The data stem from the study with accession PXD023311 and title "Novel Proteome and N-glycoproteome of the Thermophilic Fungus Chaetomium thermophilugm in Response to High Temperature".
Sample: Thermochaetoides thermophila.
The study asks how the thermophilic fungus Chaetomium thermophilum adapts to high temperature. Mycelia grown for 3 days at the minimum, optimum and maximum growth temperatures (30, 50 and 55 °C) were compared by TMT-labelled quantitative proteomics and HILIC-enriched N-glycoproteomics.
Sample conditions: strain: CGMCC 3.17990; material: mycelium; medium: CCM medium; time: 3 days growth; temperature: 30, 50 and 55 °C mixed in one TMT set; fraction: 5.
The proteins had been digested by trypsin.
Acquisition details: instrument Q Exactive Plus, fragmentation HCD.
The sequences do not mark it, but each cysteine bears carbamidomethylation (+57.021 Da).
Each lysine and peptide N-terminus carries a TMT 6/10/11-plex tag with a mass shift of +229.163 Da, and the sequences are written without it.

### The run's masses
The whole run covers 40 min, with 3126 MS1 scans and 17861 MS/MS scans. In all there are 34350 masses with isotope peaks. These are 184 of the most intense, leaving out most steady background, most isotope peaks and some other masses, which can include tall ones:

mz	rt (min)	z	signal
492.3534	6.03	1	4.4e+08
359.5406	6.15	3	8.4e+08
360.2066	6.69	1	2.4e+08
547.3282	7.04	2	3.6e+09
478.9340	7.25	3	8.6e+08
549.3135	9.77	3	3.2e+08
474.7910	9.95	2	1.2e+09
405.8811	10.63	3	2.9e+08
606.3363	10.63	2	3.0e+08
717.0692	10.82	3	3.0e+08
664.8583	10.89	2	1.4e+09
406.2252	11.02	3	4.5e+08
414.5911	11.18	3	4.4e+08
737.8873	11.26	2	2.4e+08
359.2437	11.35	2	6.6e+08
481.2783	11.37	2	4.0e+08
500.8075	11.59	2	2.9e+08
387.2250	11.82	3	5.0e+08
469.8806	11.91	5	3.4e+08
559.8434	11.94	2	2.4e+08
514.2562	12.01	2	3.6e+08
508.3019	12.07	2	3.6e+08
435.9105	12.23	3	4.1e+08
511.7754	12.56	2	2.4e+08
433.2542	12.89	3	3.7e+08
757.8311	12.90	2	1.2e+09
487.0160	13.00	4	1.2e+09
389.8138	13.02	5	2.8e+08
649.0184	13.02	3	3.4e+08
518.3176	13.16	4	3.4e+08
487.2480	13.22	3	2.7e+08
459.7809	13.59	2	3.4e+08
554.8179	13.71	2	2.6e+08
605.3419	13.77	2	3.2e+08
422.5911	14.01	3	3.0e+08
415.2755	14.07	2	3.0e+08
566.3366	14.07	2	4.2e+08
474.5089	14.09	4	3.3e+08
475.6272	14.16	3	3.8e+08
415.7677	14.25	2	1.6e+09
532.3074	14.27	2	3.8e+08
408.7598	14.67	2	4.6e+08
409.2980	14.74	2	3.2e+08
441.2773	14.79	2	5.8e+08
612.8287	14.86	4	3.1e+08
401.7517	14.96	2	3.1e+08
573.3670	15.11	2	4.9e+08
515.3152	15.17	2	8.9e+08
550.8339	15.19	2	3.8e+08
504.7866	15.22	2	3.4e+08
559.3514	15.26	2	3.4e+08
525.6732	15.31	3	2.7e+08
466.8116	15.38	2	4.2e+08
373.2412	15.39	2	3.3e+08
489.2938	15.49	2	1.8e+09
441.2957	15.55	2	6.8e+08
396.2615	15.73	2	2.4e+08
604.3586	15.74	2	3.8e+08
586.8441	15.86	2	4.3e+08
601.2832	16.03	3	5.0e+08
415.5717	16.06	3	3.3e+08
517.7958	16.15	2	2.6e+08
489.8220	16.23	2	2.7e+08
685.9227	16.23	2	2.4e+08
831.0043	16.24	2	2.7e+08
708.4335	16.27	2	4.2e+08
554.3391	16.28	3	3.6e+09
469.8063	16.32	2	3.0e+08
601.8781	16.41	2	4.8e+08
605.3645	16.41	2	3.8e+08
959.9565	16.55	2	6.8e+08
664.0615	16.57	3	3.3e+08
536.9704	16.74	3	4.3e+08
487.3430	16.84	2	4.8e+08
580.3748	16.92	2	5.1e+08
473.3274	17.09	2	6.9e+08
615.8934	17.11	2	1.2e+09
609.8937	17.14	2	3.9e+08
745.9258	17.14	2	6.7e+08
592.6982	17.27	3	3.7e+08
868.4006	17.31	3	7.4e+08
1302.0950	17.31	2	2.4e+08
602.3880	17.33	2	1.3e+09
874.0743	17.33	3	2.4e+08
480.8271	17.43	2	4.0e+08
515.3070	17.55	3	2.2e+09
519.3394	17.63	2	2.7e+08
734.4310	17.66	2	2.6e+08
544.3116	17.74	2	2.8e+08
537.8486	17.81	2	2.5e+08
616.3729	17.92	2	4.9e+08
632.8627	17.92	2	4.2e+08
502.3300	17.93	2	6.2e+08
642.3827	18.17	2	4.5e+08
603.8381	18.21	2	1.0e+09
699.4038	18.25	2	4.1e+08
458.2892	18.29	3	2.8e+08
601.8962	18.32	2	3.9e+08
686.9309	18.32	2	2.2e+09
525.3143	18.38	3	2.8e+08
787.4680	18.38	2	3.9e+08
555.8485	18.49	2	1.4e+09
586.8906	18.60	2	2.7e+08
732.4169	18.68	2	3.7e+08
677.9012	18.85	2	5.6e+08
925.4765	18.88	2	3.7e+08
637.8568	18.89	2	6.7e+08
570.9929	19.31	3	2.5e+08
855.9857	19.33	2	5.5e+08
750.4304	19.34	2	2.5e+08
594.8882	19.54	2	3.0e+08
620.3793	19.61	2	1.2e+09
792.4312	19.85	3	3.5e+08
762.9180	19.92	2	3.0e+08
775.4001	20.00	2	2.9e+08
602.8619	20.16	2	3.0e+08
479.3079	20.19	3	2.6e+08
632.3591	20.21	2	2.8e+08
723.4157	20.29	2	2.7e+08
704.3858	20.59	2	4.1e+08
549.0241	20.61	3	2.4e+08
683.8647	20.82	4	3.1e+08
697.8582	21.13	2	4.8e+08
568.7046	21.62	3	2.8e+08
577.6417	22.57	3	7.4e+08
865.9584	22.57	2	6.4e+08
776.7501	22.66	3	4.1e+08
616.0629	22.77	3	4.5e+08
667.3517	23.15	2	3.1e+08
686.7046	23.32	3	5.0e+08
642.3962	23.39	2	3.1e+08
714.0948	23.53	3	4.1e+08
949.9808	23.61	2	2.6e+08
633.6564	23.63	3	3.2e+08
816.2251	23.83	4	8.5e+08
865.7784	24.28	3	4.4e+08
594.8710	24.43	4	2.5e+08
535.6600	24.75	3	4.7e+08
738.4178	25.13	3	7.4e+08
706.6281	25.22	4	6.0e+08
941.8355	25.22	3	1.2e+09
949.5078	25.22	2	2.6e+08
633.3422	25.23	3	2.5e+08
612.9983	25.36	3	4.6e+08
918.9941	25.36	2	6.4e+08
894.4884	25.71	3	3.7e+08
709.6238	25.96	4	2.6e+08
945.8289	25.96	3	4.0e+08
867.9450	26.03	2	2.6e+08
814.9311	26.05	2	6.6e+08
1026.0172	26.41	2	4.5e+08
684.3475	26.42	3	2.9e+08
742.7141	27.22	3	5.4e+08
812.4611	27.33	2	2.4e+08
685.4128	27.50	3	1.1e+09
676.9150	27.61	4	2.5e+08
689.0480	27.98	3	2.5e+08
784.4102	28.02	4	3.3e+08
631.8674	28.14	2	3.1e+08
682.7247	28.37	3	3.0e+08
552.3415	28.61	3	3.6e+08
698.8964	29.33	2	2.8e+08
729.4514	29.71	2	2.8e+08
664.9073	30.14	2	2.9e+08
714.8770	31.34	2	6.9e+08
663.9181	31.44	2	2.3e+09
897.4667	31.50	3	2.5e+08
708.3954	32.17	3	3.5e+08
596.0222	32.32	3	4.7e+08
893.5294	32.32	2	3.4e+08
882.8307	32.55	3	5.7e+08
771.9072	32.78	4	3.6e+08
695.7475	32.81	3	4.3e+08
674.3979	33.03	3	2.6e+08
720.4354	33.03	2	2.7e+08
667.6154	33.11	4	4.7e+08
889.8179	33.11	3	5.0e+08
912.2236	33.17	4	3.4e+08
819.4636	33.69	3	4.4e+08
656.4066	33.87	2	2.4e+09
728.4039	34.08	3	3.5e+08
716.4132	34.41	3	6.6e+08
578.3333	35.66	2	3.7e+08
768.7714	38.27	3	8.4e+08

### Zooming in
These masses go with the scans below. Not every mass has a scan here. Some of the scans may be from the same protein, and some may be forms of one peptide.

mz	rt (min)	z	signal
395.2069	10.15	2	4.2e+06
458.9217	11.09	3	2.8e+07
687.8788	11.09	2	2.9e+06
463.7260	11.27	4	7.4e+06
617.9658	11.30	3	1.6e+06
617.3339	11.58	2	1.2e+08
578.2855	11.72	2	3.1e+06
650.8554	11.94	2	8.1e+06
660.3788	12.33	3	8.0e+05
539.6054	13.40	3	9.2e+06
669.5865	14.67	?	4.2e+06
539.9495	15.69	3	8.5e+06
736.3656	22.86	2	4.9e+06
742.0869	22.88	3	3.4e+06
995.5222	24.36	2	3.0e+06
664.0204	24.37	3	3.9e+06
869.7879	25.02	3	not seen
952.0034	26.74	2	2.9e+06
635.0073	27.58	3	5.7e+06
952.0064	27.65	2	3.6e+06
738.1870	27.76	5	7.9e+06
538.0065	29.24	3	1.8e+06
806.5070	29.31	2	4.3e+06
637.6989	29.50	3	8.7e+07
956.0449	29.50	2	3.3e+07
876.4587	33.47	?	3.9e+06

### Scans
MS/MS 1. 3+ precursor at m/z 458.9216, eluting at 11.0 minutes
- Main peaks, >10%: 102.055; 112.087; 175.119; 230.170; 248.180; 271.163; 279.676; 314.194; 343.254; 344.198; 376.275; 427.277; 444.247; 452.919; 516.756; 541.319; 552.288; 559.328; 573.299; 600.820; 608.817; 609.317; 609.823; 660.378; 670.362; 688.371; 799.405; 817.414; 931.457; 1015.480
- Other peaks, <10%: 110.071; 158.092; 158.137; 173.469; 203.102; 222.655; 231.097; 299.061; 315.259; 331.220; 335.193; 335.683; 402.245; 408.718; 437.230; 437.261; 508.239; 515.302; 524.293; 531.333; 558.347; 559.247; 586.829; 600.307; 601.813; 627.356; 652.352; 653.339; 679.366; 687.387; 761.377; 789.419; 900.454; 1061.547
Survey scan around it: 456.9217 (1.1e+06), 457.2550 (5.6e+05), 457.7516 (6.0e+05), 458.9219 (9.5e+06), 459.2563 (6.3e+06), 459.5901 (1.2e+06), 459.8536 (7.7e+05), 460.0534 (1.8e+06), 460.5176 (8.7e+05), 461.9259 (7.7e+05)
ID: LDTEENIRR
Probability correct: 99%
Source protein: Cholesterol oxidase (CTHT_0027980, G0S7F7, Chaetomium thermophilum)
Labelled peaks: {"102.055": "E immonium", "112.087": "R-NH3 immonium", "158.092": "y1-NH3", "175.119": "y1", "203.102": "int(TE-CO)", "222.655": "y3(2+)", "230.170": "whole tag", "231.097": "int(TE)", "271.163": "y4-NH3(2+)", "279.676": "y4(2+)", "314.194": "y2-NH3", "315.259": "a1", "331.220": "y2", "335.193": "y5-H2O(2+)", "335.683": "y5-NH3(2+)", "343.254": "b1", "344.198": "y5(2+)", "408.718": "y6(2+)", "427.277": "y3-NH3", "452.919": "p-H2O(3+)", "508.239": "y8-NH3(2+)", "516.756": "y8(2+)", "531.333": "a3", "541.319": "b3-H2O", "558.347": "y4", "559.328": "b3", "600.820": "b8(2+)", "660.378": "a4", "670.362": "b4-H2O", "687.387": "y5", "688.371": "b4", "789.419": "a5", "799.405": "b5-H2O", "817.414": "b5", "900.454": "y7-NH3", "931.457": "b6", "1015.480": "y8-NH3"}

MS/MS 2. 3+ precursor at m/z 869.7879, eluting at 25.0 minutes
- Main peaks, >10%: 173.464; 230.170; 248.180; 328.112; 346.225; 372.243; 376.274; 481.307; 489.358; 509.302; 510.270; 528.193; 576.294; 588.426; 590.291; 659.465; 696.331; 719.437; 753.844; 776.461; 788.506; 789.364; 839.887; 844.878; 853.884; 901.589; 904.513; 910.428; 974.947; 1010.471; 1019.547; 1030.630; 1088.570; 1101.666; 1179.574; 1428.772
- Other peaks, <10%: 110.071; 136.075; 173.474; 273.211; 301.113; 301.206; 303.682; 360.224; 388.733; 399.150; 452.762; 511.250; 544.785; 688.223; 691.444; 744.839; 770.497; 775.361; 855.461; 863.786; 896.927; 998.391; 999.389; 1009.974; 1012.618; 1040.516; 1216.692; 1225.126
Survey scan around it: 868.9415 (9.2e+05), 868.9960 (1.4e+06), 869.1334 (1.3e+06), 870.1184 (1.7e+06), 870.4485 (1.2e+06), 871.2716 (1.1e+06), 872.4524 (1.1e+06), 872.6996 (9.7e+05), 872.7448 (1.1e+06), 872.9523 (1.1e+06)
ID: AAHPLGQDCPDDAELEAVLK
Probability correct: 99%
Source protein: RBR-type E3 ubiquitin transferase (CTHT_0008040, G0RZY2, Chaetomium thermophilum)
Labelled peaks: {"110.071": "H immonium", "230.170": "whole tag", "273.211": "a1", "301.113": "int(GQD)", "301.206": "b1", "303.682": "b4(2+)", "328.112": "int(PDD)", "360.224": "b5(2+)", "372.243": "b2", "376.274": "y1", "388.733": "b6(2+)", "399.150": "int(PDDA)", "452.762": "b7(2+)", "481.307": "a3", "489.358": "y2", "509.302": "b3", "510.270": "b8(2+)", "511.250": "int(PLGQD)", "528.193": "int(PDDAE)", "588.426": "y3", "590.291": "b9(2+)", "659.465": "y4", "691.444": "a5", "696.331": "b11(2+)", "719.437": "b5", "744.839": "b12-H2O(2+)", "753.844": "b12(2+)", "770.497": "y5-H2O", "776.461": "b6", "788.506": "y5", "789.364": "b13(2+)", "844.878": "b14-H2O(2+)", "853.884": "b14(2+)", "863.786": "p-H2O(3+)", "901.589": "y6", "904.513": "b7", "910.428": "b15(2+)", "974.947": "b16(2+)", "1010.471": "b17(2+)", "1012.618": "y7-H2O", "1019.547": "b8", "1030.630": "y7", "1101.666": "y8", "1179.574": "b9", "1216.692": "y9", "1428.772": "y11"}

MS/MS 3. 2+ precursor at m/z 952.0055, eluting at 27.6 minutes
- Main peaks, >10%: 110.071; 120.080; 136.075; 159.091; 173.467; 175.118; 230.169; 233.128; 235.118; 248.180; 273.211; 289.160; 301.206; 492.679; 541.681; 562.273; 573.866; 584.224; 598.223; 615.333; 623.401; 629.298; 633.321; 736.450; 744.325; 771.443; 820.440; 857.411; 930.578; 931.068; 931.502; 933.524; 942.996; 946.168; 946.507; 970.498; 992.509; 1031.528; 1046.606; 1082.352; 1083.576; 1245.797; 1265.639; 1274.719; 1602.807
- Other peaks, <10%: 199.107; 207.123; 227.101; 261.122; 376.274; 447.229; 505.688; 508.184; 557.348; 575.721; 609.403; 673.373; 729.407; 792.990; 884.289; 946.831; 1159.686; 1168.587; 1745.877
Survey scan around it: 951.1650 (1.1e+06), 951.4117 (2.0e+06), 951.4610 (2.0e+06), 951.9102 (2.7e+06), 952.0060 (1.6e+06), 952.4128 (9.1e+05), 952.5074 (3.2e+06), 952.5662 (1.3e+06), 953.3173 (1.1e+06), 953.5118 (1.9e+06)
ID: APTSSFLILN(+0.98)GGPENR
Probability correct: 99%
Source protein: Cholesterol oxidase (CTHT_0027980, G0S7F7, Chaetomium thermophilum)
Labelled peaks: {"120.080": "F immonium", "175.118": "y1", "230.169": "whole tag", "273.211": "a1", "289.160": "y2", "301.206": "b1", "629.298": "y6", "633.321": "int(PTSSFL)", "673.373": "b5", "744.325": "y7", "820.440": "b6", "857.411": "y8", "933.524": "b7", "942.996": "p-H2O(2+)", "970.498": "y9", "1046.606": "b8", "1083.576": "y10", "1159.686": "b9", "1274.719": "b10", "1602.807": "y15"}

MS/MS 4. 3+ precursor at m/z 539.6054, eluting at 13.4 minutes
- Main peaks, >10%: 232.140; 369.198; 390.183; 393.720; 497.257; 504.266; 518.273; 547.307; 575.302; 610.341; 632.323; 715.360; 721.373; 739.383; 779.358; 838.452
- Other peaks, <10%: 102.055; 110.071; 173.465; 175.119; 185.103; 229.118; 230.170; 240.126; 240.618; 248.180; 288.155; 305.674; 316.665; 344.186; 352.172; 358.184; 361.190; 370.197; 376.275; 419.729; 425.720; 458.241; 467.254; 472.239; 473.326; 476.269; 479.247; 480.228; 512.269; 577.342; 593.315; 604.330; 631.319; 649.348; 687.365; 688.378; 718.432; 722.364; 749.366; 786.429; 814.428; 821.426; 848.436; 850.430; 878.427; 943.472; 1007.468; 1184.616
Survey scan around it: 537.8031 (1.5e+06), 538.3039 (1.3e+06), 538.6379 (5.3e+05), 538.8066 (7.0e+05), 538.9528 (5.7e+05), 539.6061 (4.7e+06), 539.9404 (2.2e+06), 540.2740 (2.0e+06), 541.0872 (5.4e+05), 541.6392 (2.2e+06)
ID: Q(-17.03)YAGM(+15.99)VELQHGR
Probability correct: 75%
Source protein: NmrA-like domain-containing protein (CTHT_0072310, G0SFV9, Chaetomium thermophilum), if the peptide is right
Labelled peaks: {"102.055": "E immonium", "110.071": "H immonium", "175.119": "y1", "185.103": "y3(2+)", "229.118": "int(VE)", "230.170": "whole tag", "232.140": "y2", "240.618": "y4-NH3(2+)", "305.674": "y5(2+)", "352.172": "y3-NH3", "361.190": "y6-H2O(2+)", "369.198": "y3", "370.197": "y6(2+)", "419.729": "y7(2+)", "476.269": "a2", "479.247": "y4-H2O", "480.228": "y4-NH3", "497.257": "y4", "504.266": "b2", "518.273": "p-CH4SO(3+)", "547.307": "a3", "575.302": "b3", "593.315": "y5-NH3", "604.330": "a4", "610.341": "y5", "632.323": "b4", "715.360": "b5-CH4SO", "721.373": "y6-H2O", "739.383": "y6", "779.358": "b5", "814.428": "b6-CH4SO", "821.426": "y7-NH3", "838.452": "y7", "850.430": "a6", "878.427": "b6", "943.472": "b7-CH4SO", "1007.468": "b7", "1184.616": "b9-CH4SO"}

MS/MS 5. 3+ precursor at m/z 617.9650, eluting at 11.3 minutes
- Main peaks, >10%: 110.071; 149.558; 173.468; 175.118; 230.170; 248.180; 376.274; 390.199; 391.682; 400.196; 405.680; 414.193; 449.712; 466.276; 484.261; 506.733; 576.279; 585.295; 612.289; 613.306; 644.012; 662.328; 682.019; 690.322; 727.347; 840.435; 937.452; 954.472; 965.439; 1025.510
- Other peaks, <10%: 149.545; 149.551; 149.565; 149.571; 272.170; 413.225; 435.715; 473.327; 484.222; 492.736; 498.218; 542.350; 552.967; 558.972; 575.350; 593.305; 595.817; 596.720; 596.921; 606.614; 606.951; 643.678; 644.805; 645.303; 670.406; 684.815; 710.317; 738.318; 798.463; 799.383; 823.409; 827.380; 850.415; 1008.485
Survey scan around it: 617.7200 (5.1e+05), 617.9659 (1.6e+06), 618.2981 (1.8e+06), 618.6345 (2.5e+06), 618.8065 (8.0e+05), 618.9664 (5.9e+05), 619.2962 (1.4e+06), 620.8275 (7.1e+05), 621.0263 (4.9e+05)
ID: CWNHANLNEATHR
Probability correct: 99%
Source protein: Cholesterol oxidase (CTHT_0027980, G0S7F7, Chaetomium thermophilum)
Labelled peaks: {"110.071": "H immonium", "175.118": "y1", "230.170": "whole tag", "390.199": "b1", "405.680": "b4-NH3(2+)", "413.225": "y3", "414.193": "b4(2+)", "449.712": "b5(2+)", "484.261": "y4", "498.218": "b6-NH3(2+)", "506.733": "b6(2+)", "576.279": "b2", "612.289": "p-NH3(3+)", "613.306": "y5", "662.328": "a3", "684.815": "b9(2+)", "690.322": "b3", "710.317": "y6-NH3", "727.347": "y6", "799.383": "a4", "823.409": "y7-NH3", "827.380": "b4", "840.435": "y7", "937.452": "y8-NH3", "954.472": "y8", "1008.485": "y9-NH3", "1025.510": "y9"}

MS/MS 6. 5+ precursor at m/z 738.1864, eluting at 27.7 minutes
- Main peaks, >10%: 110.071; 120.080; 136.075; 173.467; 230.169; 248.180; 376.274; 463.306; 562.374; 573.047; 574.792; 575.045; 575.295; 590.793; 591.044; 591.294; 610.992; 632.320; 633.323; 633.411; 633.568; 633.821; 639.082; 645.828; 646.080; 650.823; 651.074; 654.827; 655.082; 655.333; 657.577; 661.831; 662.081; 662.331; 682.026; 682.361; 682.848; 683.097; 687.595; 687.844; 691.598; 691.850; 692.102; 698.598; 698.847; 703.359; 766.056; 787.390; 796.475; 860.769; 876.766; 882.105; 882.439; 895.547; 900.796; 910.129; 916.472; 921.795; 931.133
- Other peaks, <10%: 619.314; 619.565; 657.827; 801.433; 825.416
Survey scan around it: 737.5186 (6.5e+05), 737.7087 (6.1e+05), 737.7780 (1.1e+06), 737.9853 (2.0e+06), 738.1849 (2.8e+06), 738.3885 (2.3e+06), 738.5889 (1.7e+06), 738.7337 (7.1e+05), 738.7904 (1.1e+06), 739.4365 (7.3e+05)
ID: FPM(+15.99)RPDRPTWHLDVNHDLGNFVYAVSK via the M+1 peak
Probability correct: 80%
Source protein: NmrA-like domain-containing protein (CTHT_0072310, G0SFV9, Chaetomium thermophilum), if the peptide is right
Labelled peaks: {"110.071": "H immonium", "120.080": "F immonium", "136.075": "Y immonium", "230.169": "whole tag", "376.274": "y1", "463.306": "y2", "562.374": "y3", "632.320": "b13(3+)", "633.411": "y4", "703.359": "b15(3+)", "787.390": "b17(3+)", "796.475": "y5", "825.416": "b11-NH3(2+)", "882.105": "b20(3+)", "882.439": "b20(3+) iso1", "895.547": "y6", "931.133": "b21(3+)"}

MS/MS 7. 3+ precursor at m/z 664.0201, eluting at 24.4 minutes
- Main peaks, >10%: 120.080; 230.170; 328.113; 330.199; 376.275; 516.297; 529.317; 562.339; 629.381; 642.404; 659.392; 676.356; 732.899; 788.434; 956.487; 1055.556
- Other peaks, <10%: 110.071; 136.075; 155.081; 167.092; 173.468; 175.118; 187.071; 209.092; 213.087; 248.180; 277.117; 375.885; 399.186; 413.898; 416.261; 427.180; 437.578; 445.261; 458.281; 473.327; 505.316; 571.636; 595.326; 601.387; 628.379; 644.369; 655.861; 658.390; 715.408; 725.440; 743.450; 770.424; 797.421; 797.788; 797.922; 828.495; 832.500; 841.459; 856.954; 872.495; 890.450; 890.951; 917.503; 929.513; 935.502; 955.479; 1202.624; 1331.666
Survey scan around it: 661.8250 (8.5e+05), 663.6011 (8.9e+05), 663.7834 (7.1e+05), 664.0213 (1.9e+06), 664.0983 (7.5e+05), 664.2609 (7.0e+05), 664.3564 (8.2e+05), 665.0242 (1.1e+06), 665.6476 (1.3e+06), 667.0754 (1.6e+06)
ID: NTALPDDVFEPGEK
Probability correct: 99%
Source protein: Poly(A) polymerase (CTHT_0027160, G0S6X0, Chaetomium thermophilum)
Labelled peaks: {"120.080": "F immonium", "155.081": "int(PG)", "187.071": "int(GE)", "213.087": "int(PD)", "230.170": "whole tag", "277.117": "int(FE)", "328.113": "int(PDD)", "330.199": "y4(2+)", "376.275": "y1", "427.180": "int(PDDV)", "445.261": "b2", "505.316": "y2", "516.297": "b3", "562.339": "y3", "601.387": "a4", "629.381": "b4", "659.392": "y4", "770.424": "y5-H2O", "788.434": "y5", "841.459": "b6", "935.502": "y6", "956.487": "b7", "1055.556": "b8", "1202.624": "b9", "1331.666": "b10"}

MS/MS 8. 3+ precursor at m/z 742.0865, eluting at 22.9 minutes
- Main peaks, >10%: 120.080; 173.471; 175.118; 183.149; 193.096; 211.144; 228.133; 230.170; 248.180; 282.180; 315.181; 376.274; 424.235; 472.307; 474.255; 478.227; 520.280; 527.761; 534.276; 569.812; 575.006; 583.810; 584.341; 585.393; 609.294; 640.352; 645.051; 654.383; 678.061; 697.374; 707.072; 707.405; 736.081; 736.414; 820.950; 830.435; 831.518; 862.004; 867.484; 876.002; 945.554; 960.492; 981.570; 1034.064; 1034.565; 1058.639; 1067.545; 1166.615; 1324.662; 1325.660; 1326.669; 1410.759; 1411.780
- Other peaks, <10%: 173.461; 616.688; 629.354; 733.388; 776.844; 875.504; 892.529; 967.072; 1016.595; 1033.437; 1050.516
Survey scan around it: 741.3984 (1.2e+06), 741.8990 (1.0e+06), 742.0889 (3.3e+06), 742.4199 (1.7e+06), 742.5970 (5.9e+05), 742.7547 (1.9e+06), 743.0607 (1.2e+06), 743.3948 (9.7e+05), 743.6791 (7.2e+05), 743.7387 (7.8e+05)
ID: unidentified

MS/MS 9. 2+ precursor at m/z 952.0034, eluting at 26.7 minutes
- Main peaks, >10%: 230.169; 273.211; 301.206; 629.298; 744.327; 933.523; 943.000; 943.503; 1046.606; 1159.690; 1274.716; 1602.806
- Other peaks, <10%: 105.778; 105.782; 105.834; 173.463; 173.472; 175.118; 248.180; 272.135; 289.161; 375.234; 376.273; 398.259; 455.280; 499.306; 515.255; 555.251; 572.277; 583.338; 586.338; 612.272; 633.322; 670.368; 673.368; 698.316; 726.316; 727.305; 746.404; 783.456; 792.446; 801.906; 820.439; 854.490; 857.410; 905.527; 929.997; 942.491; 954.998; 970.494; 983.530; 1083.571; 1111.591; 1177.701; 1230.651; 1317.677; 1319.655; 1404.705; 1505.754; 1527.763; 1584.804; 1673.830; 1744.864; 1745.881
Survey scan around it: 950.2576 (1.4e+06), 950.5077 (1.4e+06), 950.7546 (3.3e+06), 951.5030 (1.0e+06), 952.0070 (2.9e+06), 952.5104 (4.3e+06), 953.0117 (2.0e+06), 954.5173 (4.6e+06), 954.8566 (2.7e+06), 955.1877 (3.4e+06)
The same precursor as scan 3. Recurring here: scan 3's y1, y2, y6, y7, y8, y9, y10 and y15.
ID: APTSSFLILN(+0.98)GGPENR
Probability correct: 99%
Source protein: Cholesterol oxidase (CTHT_0027980, G0S7F7, Chaetomium thermophilum)
Labelled peaks: {"175.118": "y1", "230.169": "whole tag", "272.135": "y2-NH3", "273.211": "a1", "289.161": "y2", "301.206": "b1", "398.259": "b2", "499.306": "b3", "515.255": "y4", "555.251": "y5-NH3", "572.277": "y5", "586.338": "b4", "612.272": "y6-NH3", "629.298": "y6", "633.322": "int(PTSSFL)", "673.368": "b5", "726.316": "y7-H2O", "727.305": "y7-NH3", "744.327": "y7", "792.446": "a6", "801.906": "y15(2+)", "820.439": "b6", "857.410": "y8", "905.527": "a7", "933.523": "b7", "943.000": "p-H2O(2+)", "943.503": "p-NH3(2+)", "970.494": "y9", "1046.606": "b8", "1083.571": "y10", "1159.690": "b9", "1230.651": "y11", "1274.716": "b10", "1317.677": "y12", "1404.705": "y13", "1505.754": "y14", "1584.804": "y15-H2O", "1602.806": "y15"}

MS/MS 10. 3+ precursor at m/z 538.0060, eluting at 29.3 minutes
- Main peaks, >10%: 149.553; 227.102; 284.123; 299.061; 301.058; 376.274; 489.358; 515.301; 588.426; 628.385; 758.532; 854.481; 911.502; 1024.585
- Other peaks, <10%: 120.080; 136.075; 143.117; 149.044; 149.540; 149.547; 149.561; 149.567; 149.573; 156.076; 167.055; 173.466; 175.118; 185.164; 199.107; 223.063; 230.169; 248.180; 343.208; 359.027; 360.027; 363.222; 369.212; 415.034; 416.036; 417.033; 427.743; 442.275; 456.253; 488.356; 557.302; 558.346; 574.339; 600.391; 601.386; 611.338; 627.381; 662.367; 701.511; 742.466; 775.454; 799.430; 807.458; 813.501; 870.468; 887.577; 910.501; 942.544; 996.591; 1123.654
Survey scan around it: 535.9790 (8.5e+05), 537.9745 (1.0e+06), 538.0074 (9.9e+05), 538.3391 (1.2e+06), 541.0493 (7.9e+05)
ID: VADLPEGLVIK
Probability correct: 99%
Source protein: 2'-phosphotransferase (CTHT_0025470, G0S5Z5, Chaetomium thermophilum)
Labelled peaks: {"199.107": "int(PE-CO)", "227.102": "int(PE)", "230.169": "whole tag", "284.123": "int(PEG)", "376.274": "y1", "489.358": "y2", "515.301": "b3", "588.426": "y3", "600.391": "a4", "628.385": "b4", "701.511": "y4", "758.532": "y5", "854.481": "b6", "887.577": "y6", "911.502": "b7", "996.591": "a8", "1024.585": "b8", "1123.654": "b9"}

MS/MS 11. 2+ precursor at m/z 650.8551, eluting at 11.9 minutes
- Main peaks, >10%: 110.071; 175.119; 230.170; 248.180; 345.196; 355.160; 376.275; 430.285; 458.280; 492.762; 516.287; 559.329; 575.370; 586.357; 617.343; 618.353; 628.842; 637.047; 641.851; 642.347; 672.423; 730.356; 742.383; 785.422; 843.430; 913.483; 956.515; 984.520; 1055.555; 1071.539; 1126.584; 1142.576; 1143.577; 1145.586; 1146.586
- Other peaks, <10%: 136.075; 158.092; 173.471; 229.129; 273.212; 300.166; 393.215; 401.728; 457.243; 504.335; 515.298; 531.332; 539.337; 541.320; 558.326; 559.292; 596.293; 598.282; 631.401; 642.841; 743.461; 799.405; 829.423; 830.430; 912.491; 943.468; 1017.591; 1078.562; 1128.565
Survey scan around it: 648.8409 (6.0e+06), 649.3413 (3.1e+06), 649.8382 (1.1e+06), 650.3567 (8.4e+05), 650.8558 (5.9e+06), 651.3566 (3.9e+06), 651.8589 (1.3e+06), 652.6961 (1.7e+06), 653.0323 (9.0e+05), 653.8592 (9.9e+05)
ID: DITPEQAAAR
Probability correct: 99%
Source protein: Galactose-1-phosphate uridylyltransferase (CTHT_0036240, G0S7B3, Chaetomium thermophilum)
Labelled peaks: {"158.092": "y1-NH3", "175.119": "y1", "229.129": "y2-NH3", "230.170": "whole tag", "300.166": "y3-NH3", "345.196": "b1", "355.160": "int(PEQ)", "430.285": "a2", "458.280": "b2", "516.287": "y5", "531.332": "a3", "541.320": "b3-H2O", "559.329": "b3", "641.851": "p-H2O(2+)", "642.347": "p-NH3(2+)", "742.383": "y7", "785.422": "b5", "843.430": "y8", "913.483": "b6", "956.515": "y9", "984.520": "b7", "1055.555": "b8", "1126.584": "b9"}

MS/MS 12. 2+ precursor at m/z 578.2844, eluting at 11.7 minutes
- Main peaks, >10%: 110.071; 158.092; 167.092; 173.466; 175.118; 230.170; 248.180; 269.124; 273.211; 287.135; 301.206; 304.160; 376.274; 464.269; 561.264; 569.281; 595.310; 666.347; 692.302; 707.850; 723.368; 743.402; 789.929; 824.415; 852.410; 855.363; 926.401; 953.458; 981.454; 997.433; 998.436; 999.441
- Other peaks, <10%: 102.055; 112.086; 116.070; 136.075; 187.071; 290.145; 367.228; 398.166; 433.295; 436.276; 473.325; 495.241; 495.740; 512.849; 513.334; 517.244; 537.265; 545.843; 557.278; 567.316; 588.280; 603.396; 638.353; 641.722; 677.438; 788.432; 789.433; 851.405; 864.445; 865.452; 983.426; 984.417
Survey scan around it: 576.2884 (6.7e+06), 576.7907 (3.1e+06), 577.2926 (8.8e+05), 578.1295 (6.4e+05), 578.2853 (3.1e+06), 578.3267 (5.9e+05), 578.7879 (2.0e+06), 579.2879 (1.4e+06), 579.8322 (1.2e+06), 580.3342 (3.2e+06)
ID: AYMAGEQ(+0.98)R
Probability correct: 99%
Source protein: NmrA-like domain-containing protein (CTHT_0072310, G0SFV9, Chaetomium thermophilum)
Labelled peaks: {"102.055": "E immonium", "112.086": "R-NH3 immonium", "136.075": "Y immonium", "158.092": "y1-NH3", "175.118": "y1", "187.071": "int(GE)", "230.170": "whole tag", "273.211": "a1", "287.135": "y2-NH3", "301.206": "b1", "304.160": "y2", "436.276": "a2", "464.269": "b2", "561.264": "y5", "567.316": "a3", "569.281": "p-H2O(2+)", "595.310": "b3", "638.353": "a4", "666.347": "b4", "692.302": "y6", "723.368": "b5", "824.415": "a6", "852.410": "b6", "855.363": "y7", "953.458": "a7", "981.454": "b7"}

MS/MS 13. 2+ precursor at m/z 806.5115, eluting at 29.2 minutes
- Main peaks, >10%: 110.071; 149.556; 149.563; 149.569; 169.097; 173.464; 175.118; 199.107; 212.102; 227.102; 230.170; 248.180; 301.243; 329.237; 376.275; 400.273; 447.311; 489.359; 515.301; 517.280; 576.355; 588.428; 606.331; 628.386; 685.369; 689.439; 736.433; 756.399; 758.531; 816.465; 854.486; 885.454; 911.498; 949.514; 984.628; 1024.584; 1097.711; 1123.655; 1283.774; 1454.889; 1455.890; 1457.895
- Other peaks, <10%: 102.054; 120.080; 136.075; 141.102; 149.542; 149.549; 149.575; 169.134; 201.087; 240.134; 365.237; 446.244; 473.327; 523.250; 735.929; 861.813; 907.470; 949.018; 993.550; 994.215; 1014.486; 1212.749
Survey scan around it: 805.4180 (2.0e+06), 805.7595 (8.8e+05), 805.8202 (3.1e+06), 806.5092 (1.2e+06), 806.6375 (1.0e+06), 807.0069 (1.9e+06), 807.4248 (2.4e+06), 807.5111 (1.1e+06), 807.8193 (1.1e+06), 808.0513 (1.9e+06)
The same neutral mass as scan 10, at another charge and at about the same time. The peaks in common include that scan's b6, b7, b8, b9, y1, y2, y3 and y5.
ID: VADLPEGLVIK
Probability correct: 90%
Source protein: 2'-phosphotransferase (CTHT_0025470, G0S5Z5, Chaetomium thermophilum)
Labelled peaks: {"102.054": "E immonium", "199.107": "int(PE-CO)", "227.102": "int(PE)", "230.170": "whole tag", "301.243": "a1", "329.237": "b1", "376.275": "y1", "400.273": "b2", "489.359": "y2", "515.301": "b3", "588.428": "y3", "628.386": "b4", "758.531": "y5", "854.486": "b6", "911.498": "b7", "984.628": "y7", "1024.584": "b8", "1097.711": "y8", "1123.655": "b9", "1283.774": "y10"}

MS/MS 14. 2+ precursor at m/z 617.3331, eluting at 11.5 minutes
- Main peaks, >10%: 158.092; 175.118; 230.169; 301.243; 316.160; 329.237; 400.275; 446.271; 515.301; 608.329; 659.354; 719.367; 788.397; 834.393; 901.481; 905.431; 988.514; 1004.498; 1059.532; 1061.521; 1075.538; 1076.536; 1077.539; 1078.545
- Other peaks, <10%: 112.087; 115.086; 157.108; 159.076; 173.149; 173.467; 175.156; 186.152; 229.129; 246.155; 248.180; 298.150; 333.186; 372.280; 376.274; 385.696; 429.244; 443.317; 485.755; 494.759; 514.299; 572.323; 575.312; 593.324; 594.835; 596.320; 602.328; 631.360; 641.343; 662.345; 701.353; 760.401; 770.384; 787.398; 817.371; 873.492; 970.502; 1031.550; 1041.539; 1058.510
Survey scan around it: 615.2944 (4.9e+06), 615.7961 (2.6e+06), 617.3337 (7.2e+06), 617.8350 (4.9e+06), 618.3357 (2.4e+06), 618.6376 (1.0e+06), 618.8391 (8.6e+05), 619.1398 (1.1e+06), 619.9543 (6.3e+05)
ID: VADGSEISAR
Probability correct: 99%
Source protein: MICOS complex subunit MIC60 (CTHT_0073820, G0SHY5, Chaetomium thermophilum)
Labelled peaks: {"112.087": "R-NH3 immonium", "157.108": "y1-H2O", "158.092": "y1-NH3", "159.076": "int(SA)", "175.118": "y1", "229.129": "y2-NH3", "230.169": "whole tag", "246.155": "y2", "301.243": "a1", "316.160": "y3-NH3", "329.237": "b1", "333.186": "y3", "372.280": "a2", "400.275": "b2", "429.244": "y4-NH3", "446.271": "y4", "515.301": "b3", "572.323": "b4", "575.312": "y5", "608.329": "p-H2O(2+)", "631.360": "a5", "641.343": "b5-H2O", "659.354": "b5", "662.345": "y6", "701.353": "y7-H2O", "719.367": "y7", "760.401": "a6", "770.384": "b6-H2O", "788.397": "b6", "817.371": "y8-NH3", "834.393": "y8", "901.481": "b7", "905.431": "y9", "970.502": "b8-H2O", "988.514": "b8", "1041.539": "b9-H2O"}

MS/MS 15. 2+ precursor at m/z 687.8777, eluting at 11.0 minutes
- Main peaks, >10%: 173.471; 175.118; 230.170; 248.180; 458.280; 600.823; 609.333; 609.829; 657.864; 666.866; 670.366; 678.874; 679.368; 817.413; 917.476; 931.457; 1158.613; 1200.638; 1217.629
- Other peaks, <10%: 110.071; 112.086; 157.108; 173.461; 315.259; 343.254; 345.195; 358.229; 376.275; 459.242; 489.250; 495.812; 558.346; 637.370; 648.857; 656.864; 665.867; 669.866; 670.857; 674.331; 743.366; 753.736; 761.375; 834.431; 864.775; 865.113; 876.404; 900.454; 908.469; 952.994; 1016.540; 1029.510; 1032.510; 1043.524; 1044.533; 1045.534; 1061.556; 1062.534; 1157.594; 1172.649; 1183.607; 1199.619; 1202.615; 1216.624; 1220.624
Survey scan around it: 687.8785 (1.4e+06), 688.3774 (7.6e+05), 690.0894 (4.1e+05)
Same neutral mass as scan 1, in a different charge state and at about the same time. Shared peaks include that scan's b1, b5, b6, b8(2+), y1 and y4.
ID: LDTEENIRR
Probability correct: 98%
Source protein: Cholesterol oxidase (CTHT_0027980, G0S7F7, Chaetomium thermophilum)
Labelled peaks: {"112.086": "R-NH3 immonium", "157.108": "y1-H2O", "175.118": "y1", "230.170": "whole tag", "315.259": "a1", "343.254": "b1", "458.280": "b2", "459.242": "y7(2+)", "558.346": "y4", "600.823": "b8(2+)", "670.366": "b4-H2O", "678.874": "p-H2O(2+)", "679.368": "p-NH3(2+)", "817.413": "b5", "900.454": "y7-NH3", "917.476": "y7", "931.457": "b6", "1016.540": "a7", "1032.510": "y8", "1044.533": "b7", "1045.534": "b7 iso1", "1172.649": "a8", "1183.607": "b8-NH3", "1200.638": "b8"}

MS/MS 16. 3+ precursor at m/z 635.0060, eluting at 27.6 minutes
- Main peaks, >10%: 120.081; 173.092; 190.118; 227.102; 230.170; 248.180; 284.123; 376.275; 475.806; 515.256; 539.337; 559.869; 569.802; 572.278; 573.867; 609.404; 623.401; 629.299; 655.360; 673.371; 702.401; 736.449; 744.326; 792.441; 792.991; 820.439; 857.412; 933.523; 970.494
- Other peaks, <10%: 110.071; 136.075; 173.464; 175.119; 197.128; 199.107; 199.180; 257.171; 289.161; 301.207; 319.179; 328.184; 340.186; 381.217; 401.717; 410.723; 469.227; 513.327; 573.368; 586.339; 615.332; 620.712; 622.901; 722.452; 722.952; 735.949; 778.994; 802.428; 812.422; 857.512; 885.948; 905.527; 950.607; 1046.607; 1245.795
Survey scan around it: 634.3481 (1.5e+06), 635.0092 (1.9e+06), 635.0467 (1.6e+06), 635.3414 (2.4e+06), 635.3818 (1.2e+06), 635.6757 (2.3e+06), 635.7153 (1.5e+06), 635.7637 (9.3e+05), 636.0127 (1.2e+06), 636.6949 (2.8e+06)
The same neutral mass as scan 3, in a different charge state and at about the same time. The peaks in common include scan 3's b7, b8, y1, y2, y6, y7, y8 and y9.
ID: APTSSFLILN(+0.98)GGPENR
Probability correct: 99%
Source protein: Cholesterol oxidase (CTHT_0027980, G0S7F7, Chaetomium thermophilum)
Labelled peaks: {"120.081": "F immonium", "175.119": "y1", "199.107": "int(PT)", "227.102": "int(PE)", "230.170": "whole tag", "284.123": "int(GPE)", "289.161": "y2", "301.207": "b1", "515.256": "y4", "572.278": "y5", "586.339": "b4", "629.299": "y6", "655.360": "b5-H2O", "673.371": "b5", "744.326": "y7", "792.441": "a6", "802.428": "b6-H2O", "820.439": "b6", "857.412": "y8", "905.527": "a7", "933.523": "b7", "970.494": "y9", "1046.607": "b8"}

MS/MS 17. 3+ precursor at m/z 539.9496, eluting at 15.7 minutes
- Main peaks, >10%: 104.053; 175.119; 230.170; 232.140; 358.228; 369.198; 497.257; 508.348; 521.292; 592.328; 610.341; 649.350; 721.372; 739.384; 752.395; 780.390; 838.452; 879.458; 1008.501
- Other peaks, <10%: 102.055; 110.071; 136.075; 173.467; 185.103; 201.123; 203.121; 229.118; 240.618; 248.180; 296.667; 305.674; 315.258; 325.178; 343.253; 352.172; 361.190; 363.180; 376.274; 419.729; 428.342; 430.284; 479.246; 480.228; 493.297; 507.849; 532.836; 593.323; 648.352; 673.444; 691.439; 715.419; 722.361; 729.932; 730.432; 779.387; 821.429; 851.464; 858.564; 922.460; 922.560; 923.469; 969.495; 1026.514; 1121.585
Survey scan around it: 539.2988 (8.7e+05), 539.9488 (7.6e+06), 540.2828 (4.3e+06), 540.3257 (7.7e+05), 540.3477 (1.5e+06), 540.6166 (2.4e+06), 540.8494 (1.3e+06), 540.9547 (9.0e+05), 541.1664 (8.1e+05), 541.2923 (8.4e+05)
ID: QYAGMVELQHGR
Probability correct: 99%
Source protein: NmrA-like domain-containing protein (CTHT_0072310, G0SFV9, Chaetomium thermophilum)
Labelled peaks: {"102.055": "E immonium", "104.053": "M immonium", "110.071": "H immonium", "136.075": "Y immonium", "175.119": "y1", "185.103": "y3(2+)", "201.123": "int(VE-CO)", "229.118": "int(VE)", "230.170": "whole tag", "232.140": "y2", "240.618": "y4-NH3(2+)", "305.674": "y5(2+)", "352.172": "y3-NH3", "358.228": "b1", "361.190": "y6-H2O(2+)", "369.198": "y3", "419.729": "y7(2+)", "479.246": "y4-H2O", "480.228": "y4-NH3", "493.297": "a2", "497.257": "y4", "521.292": "b2", "592.328": "b3", "610.341": "y5", "649.350": "b4", "721.372": "y6-H2O", "722.361": "b11(2+)", "739.384": "y6", "752.395": "a5", "780.390": "b5", "821.429": "y7-NH3", "838.452": "y7", "851.464": "a6", "879.458": "b6", "969.495": "y8", "1008.501": "b7", "1026.514": "y9", "1121.585": "b8"}

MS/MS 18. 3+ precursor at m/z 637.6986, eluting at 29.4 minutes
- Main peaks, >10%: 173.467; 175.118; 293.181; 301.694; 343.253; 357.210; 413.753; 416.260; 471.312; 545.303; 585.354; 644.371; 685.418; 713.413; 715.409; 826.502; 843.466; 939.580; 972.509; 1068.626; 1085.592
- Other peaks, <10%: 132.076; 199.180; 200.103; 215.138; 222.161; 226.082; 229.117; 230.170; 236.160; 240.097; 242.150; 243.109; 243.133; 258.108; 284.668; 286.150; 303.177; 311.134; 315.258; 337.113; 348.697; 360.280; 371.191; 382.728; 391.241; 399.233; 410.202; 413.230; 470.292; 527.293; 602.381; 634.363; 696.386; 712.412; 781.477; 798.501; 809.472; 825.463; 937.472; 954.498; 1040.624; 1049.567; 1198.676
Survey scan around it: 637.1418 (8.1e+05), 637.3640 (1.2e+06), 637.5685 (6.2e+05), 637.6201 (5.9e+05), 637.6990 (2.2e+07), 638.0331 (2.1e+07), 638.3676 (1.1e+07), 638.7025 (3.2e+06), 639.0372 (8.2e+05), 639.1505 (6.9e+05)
ID: LQNQLLEQAVELQR
Probability correct: 99%
Source protein: MICOS complex subunit MIC60 (CTHT_0073820, G0SHY5, Chaetomium thermophilum)
Labelled peaks: {"175.118": "y1", "200.103": "int(QA)", "215.138": "int(LE-CO)", "229.117": "int(VE)", "230.170": "whole tag", "240.097": "int(EQ-H2O)", "242.150": "int(QL)", "243.109": "int(QN)", "243.133": "int(LE)", "258.108": "int(EQ)", "286.150": "y2-NH3", "303.177": "y2", "315.258": "a1", "343.253": "b1", "371.191": "int(LEQ)", "399.233": "y3-NH3", "413.230": "y7-H2O(2+)", "416.260": "y3", "471.312": "b2", "527.293": "y4-H2O", "545.303": "y4", "585.354": "b3", "644.371": "y5", "685.418": "a4", "696.386": "b4-NH3", "713.413": "b4", "715.409": "y6", "798.501": "a5", "809.472": "b5-NH3", "825.463": "y7-H2O", "826.502": "b5", "843.466": "y7", "939.580": "b6", "954.498": "y8-H2O", "972.509": "y8", "1040.624": "a7", "1068.626": "b7", "1085.592": "y9", "1198.676": "y10"}

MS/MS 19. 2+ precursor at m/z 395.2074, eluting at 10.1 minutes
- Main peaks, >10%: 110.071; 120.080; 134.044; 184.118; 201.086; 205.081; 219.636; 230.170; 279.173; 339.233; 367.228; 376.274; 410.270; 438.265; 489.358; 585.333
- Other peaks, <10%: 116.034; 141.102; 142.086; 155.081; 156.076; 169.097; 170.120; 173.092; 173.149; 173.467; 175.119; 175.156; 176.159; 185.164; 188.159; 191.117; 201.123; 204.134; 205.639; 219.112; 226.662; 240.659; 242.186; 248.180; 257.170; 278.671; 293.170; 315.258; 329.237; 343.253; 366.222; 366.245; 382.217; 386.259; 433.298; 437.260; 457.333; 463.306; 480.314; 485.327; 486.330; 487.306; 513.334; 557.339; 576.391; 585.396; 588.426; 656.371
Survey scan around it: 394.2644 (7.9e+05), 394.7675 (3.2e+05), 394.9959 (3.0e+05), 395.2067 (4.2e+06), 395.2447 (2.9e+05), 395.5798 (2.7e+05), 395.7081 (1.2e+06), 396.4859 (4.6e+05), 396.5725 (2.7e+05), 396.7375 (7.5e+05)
ID: unidentified

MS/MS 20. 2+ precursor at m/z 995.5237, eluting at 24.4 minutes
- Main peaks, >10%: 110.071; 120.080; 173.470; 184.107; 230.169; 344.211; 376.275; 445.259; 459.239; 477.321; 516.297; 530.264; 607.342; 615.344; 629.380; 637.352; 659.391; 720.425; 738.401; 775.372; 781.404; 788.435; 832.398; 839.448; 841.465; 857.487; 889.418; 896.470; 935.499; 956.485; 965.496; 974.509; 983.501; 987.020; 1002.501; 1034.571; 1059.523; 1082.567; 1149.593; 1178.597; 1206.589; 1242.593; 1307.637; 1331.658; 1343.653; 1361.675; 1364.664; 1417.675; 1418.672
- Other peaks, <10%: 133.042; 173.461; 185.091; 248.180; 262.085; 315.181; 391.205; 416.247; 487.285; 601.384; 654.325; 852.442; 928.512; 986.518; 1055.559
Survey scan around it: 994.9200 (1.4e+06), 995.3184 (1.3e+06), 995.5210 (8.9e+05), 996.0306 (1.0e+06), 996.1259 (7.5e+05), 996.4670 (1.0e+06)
The same neutral mass as scan 7, in a different charge state and at about the same time. Recurring here: scan 7's b6, b7, b8, b10, y1, y4, y5 and y6.
ID: NTALPDDVFEPGEK
Probability correct: 99%
Source protein: Poly(A) polymerase (CTHT_0027160, G0S6X0, Chaetomium thermophilum)
Labelled peaks: {"120.080": "F immonium", "230.169": "whole tag", "344.211": "b1", "376.275": "y1", "445.259": "b2", "516.297": "b3", "601.384": "a4", "629.380": "b4", "659.391": "y4", "788.435": "y5", "841.465": "b6", "935.499": "y6", "956.485": "b7", "986.518": "p-H2O(2+)", "987.020": "p-NH3(2+)", "1034.571": "y7", "1055.559": "b8", "1149.593": "y8", "1331.658": "b10", "1343.653": "y10-H2O", "1361.675": "y10"}

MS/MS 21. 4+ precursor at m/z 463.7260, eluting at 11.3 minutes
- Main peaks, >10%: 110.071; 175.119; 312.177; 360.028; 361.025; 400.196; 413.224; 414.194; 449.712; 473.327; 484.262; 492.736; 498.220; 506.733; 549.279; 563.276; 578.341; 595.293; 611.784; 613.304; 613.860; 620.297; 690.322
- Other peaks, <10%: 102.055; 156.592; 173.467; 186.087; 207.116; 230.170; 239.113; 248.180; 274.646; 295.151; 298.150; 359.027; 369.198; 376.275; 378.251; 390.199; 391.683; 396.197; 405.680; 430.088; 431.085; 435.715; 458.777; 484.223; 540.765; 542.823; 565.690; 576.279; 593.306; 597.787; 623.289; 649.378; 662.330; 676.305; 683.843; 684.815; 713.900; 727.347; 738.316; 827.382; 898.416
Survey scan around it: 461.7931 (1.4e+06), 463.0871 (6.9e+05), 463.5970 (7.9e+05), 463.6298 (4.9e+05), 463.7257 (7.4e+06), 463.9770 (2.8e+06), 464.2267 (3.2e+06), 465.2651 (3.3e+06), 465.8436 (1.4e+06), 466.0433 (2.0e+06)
Same neutral mass as scan 5, in a different charge state and at about the same time. Shared peaks include scan 5's b5(2+), b6(2+), b9(2+), y1, y3, y4, y5 and y6.
ID: CWNHANLNEATHR
Probability correct: 99%
Source protein: Cholesterol oxidase (CTHT_0027980, G0S7F7, Chaetomium thermophilum)
Labelled peaks: {"102.055": "E immonium", "110.071": "H immonium", "156.592": "y2(2+)", "175.119": "y1", "186.087": "int(AN)", "207.116": "y3(2+)", "230.170": "whole tag", "239.113": "int(TH)", "295.151": "y2-NH3", "298.150": "y5-H2O(2+)", "312.177": "y2", "390.199": "b1", "396.197": "y3-NH3", "405.680": "b4-NH3(2+)", "413.224": "y3", "414.194": "b4(2+)", "449.712": "b5(2+)", "484.262": "y4", "498.220": "b6-NH3(2+)", "506.733": "b6(2+)", "563.276": "b7(2+)", "576.279": "b2", "595.293": "y5-H2O", "611.784": "b8-NH3(2+)", "613.304": "y5", "620.297": "b8(2+)", "662.330": "a3", "676.305": "b9-NH3(2+)", "684.815": "b9(2+)", "690.322": "b3", "727.347": "y6", "827.382": "b4", "898.416": "b5"}

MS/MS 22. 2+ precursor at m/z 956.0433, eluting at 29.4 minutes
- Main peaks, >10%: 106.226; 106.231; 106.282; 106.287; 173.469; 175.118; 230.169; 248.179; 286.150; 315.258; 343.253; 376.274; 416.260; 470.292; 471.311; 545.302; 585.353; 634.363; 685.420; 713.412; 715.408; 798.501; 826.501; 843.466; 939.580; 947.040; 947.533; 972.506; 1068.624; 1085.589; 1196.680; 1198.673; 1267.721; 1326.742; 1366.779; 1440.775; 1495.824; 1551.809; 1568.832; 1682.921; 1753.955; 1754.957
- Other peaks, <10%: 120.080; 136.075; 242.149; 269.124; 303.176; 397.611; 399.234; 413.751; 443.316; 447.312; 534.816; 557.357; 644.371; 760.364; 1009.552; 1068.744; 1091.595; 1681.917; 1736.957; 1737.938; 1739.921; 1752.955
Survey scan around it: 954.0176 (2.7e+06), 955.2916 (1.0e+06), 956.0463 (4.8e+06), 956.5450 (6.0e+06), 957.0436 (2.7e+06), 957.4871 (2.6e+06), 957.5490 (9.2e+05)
Same neutral mass as scan 18, at another charge and at about the same time. Shared peaks include that scan's y3, y4, y5, y6, y7, y8, y9 and y10.
ID: LQNQLLEQAVELQR
Probability correct: 99%
Source protein: MICOS complex subunit MIC60 (CTHT_0073820, G0SHY5, Chaetomium thermophilum)
Labelled peaks: {"175.118": "y1", "230.169": "whole tag", "242.149": "int(QL)", "286.150": "y2-NH3", "303.176": "y2", "315.258": "a1", "343.253": "b1", "399.234": "y3-NH3", "416.260": "y3", "443.316": "a2", "471.311": "b2", "545.302": "y4", "557.357": "a3", "585.353": "b3", "644.371": "y5", "685.420": "a4", "713.412": "b4", "715.408": "y6", "798.501": "a5", "826.501": "b5", "843.466": "y7", "939.580": "b6", "947.040": "p-H2O(2+)", "947.533": "p-NH3(2+)", "972.506": "y8", "1068.624": "b7", "1085.589": "y9", "1196.680": "b8", "1198.673": "y10", "1267.721": "b9", "1326.742": "y11", "1366.779": "b10", "1440.775": "y12", "1495.824": "b11", "1551.809": "y13-NH3", "1568.832": "y13", "1736.957": "b13"}

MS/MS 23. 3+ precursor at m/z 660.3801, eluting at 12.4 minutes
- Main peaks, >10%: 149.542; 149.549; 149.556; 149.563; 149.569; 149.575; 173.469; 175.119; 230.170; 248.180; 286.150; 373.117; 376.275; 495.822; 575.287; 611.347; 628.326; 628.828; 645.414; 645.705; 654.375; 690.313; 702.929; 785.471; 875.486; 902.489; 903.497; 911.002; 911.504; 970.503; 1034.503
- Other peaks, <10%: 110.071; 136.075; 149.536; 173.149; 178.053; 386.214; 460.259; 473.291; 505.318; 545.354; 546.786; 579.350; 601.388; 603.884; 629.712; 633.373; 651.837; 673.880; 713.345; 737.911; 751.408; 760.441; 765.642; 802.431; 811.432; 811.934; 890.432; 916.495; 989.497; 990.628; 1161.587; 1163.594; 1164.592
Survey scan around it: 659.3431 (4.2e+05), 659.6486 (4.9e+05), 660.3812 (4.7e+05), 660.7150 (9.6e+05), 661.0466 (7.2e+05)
ID: TEDDVTVKQEK
Probability correct: 99%
Source protein: Poly(A) polymerase (CTHT_0027160, G0S6X0, Chaetomium thermophilum)
Labelled peaks: {"230.170": "whole tag", "376.275": "y1", "460.259": "b2", "495.822": "y4(2+)", "505.318": "y2", "545.354": "y5(2+)", "575.287": "b3", "633.373": "y3", "645.414": "y7(2+)", "654.375": "p-H2O(3+)", "673.880": "b8(2+)", "690.313": "b4", "702.929": "y8(2+)", "737.911": "b9(2+)", "760.441": "y9(2+)", "802.431": "b10(2+)", "890.432": "b6", "989.497": "b7", "990.628": "y4"}

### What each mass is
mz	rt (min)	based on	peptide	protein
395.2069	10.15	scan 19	no label	-
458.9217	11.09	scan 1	LDTEENIRR	Cholesterol oxidase (G0S7F7)
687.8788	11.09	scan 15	LDTEENIRR	Cholesterol oxidase (G0S7F7)
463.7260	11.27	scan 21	CWNHANLNEATHR	Cholesterol oxidase (G0S7F7)
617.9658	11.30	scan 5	CWNHANLNEATHR	Cholesterol oxidase (G0S7F7)
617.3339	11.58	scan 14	VADGSEISAR	MICOS complex subunit MIC60 (G0SHY5)
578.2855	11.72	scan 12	AYMAGEQ(+0.98)R	NmrA-like domain-containing protein (G0SFV9)
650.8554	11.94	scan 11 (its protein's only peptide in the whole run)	DITPEQAAAR	Galactose-1-phosphate uridylyltransferase (G0S7B3) (rests on one peptide)
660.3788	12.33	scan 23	TEDDVTVKQEK	Poly(A) polymerase (G0S6X0)
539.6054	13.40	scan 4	Q(-17.03)YAGM(+15.99)VELQHGR (uncertain)	NmrA-like domain-containing protein (G0SFV9), if the peptide is right
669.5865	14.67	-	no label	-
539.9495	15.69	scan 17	QYAGMVELQHGR	NmrA-like domain-containing protein (G0SFV9)
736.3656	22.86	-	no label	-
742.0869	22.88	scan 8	no label	-
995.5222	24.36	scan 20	NTALPDDVFEPGEK	Poly(A) polymerase (G0S6X0)
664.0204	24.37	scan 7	NTALPDDVFEPGEK	Poly(A) polymerase (G0S6X0)
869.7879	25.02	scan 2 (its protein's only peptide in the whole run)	AAHPLGQDCPDDAELEAVLK	RBR-type E3 ubiquitin transferase (G0RZY2) (rests on one peptide)
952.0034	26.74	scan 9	APTSSFLILN(+0.98)GGPENR	Cholesterol oxidase (G0S7F7)
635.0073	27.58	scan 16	APTSSFLILN(+0.98)GGPENR	Cholesterol oxidase (G0S7F7)
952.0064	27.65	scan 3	APTSSFLILN(+0.98)GGPENR	Cholesterol oxidase (G0S7F7)
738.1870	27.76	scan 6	FPM(+15.99)RPDRPTWHLDVNHDLGNFVYAVSK via the M+1 peak (uncertain)	NmrA-like domain-containing protein (G0SFV9), if the peptide is right
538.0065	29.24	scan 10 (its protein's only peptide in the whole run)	VADLPEGLVIK	2'-phosphotransferase (G0S5Z5) (rests on one peptide)
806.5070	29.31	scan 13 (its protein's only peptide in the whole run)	VADLPEGLVIK	2'-phosphotransferase (G0S5Z5) (rests on one peptide)
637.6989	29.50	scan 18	LQNQLLEQAVELQR	MICOS complex subunit MIC60 (G0SHY5)
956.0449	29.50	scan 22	LQNQLLEQAVELQR	MICOS complex subunit MIC60 (G0SHY5)
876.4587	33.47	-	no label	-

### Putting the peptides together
- Scans 1, 3, 5, 9, 15, 16 and 21: 3 peptides of Cholesterol oxidase (CTHT_0027980, G0S7F7, Chaetomium thermophilum). These scans cover residues 17-32, 1209-1221 and 1258-1266 of its 1364 residues.
- Scans 7, 20 and 23: 2 peptides of Poly(A) polymerase (CTHT_0027160, G0S6X0, Chaetomium thermophilum). These scans cover residues 476-486 and 607-620 of its 675 residues.
- Scans 12 and 17: 2 peptides of NmrA-like domain-containing protein (CTHT_0072310, G0SFV9, Chaetomium thermophilum). These scans cover residues 109-120 and 253-260 of its 356 residues. Scans 4 and 6 may belong here too.
- Scans 14, 18 and 22: 2 peptides of MICOS complex subunit MIC60 (CTHT_0073820, G0SHY5, Chaetomium thermophilum). These scans cover residues 196-205 and 446-459 of its 693 residues.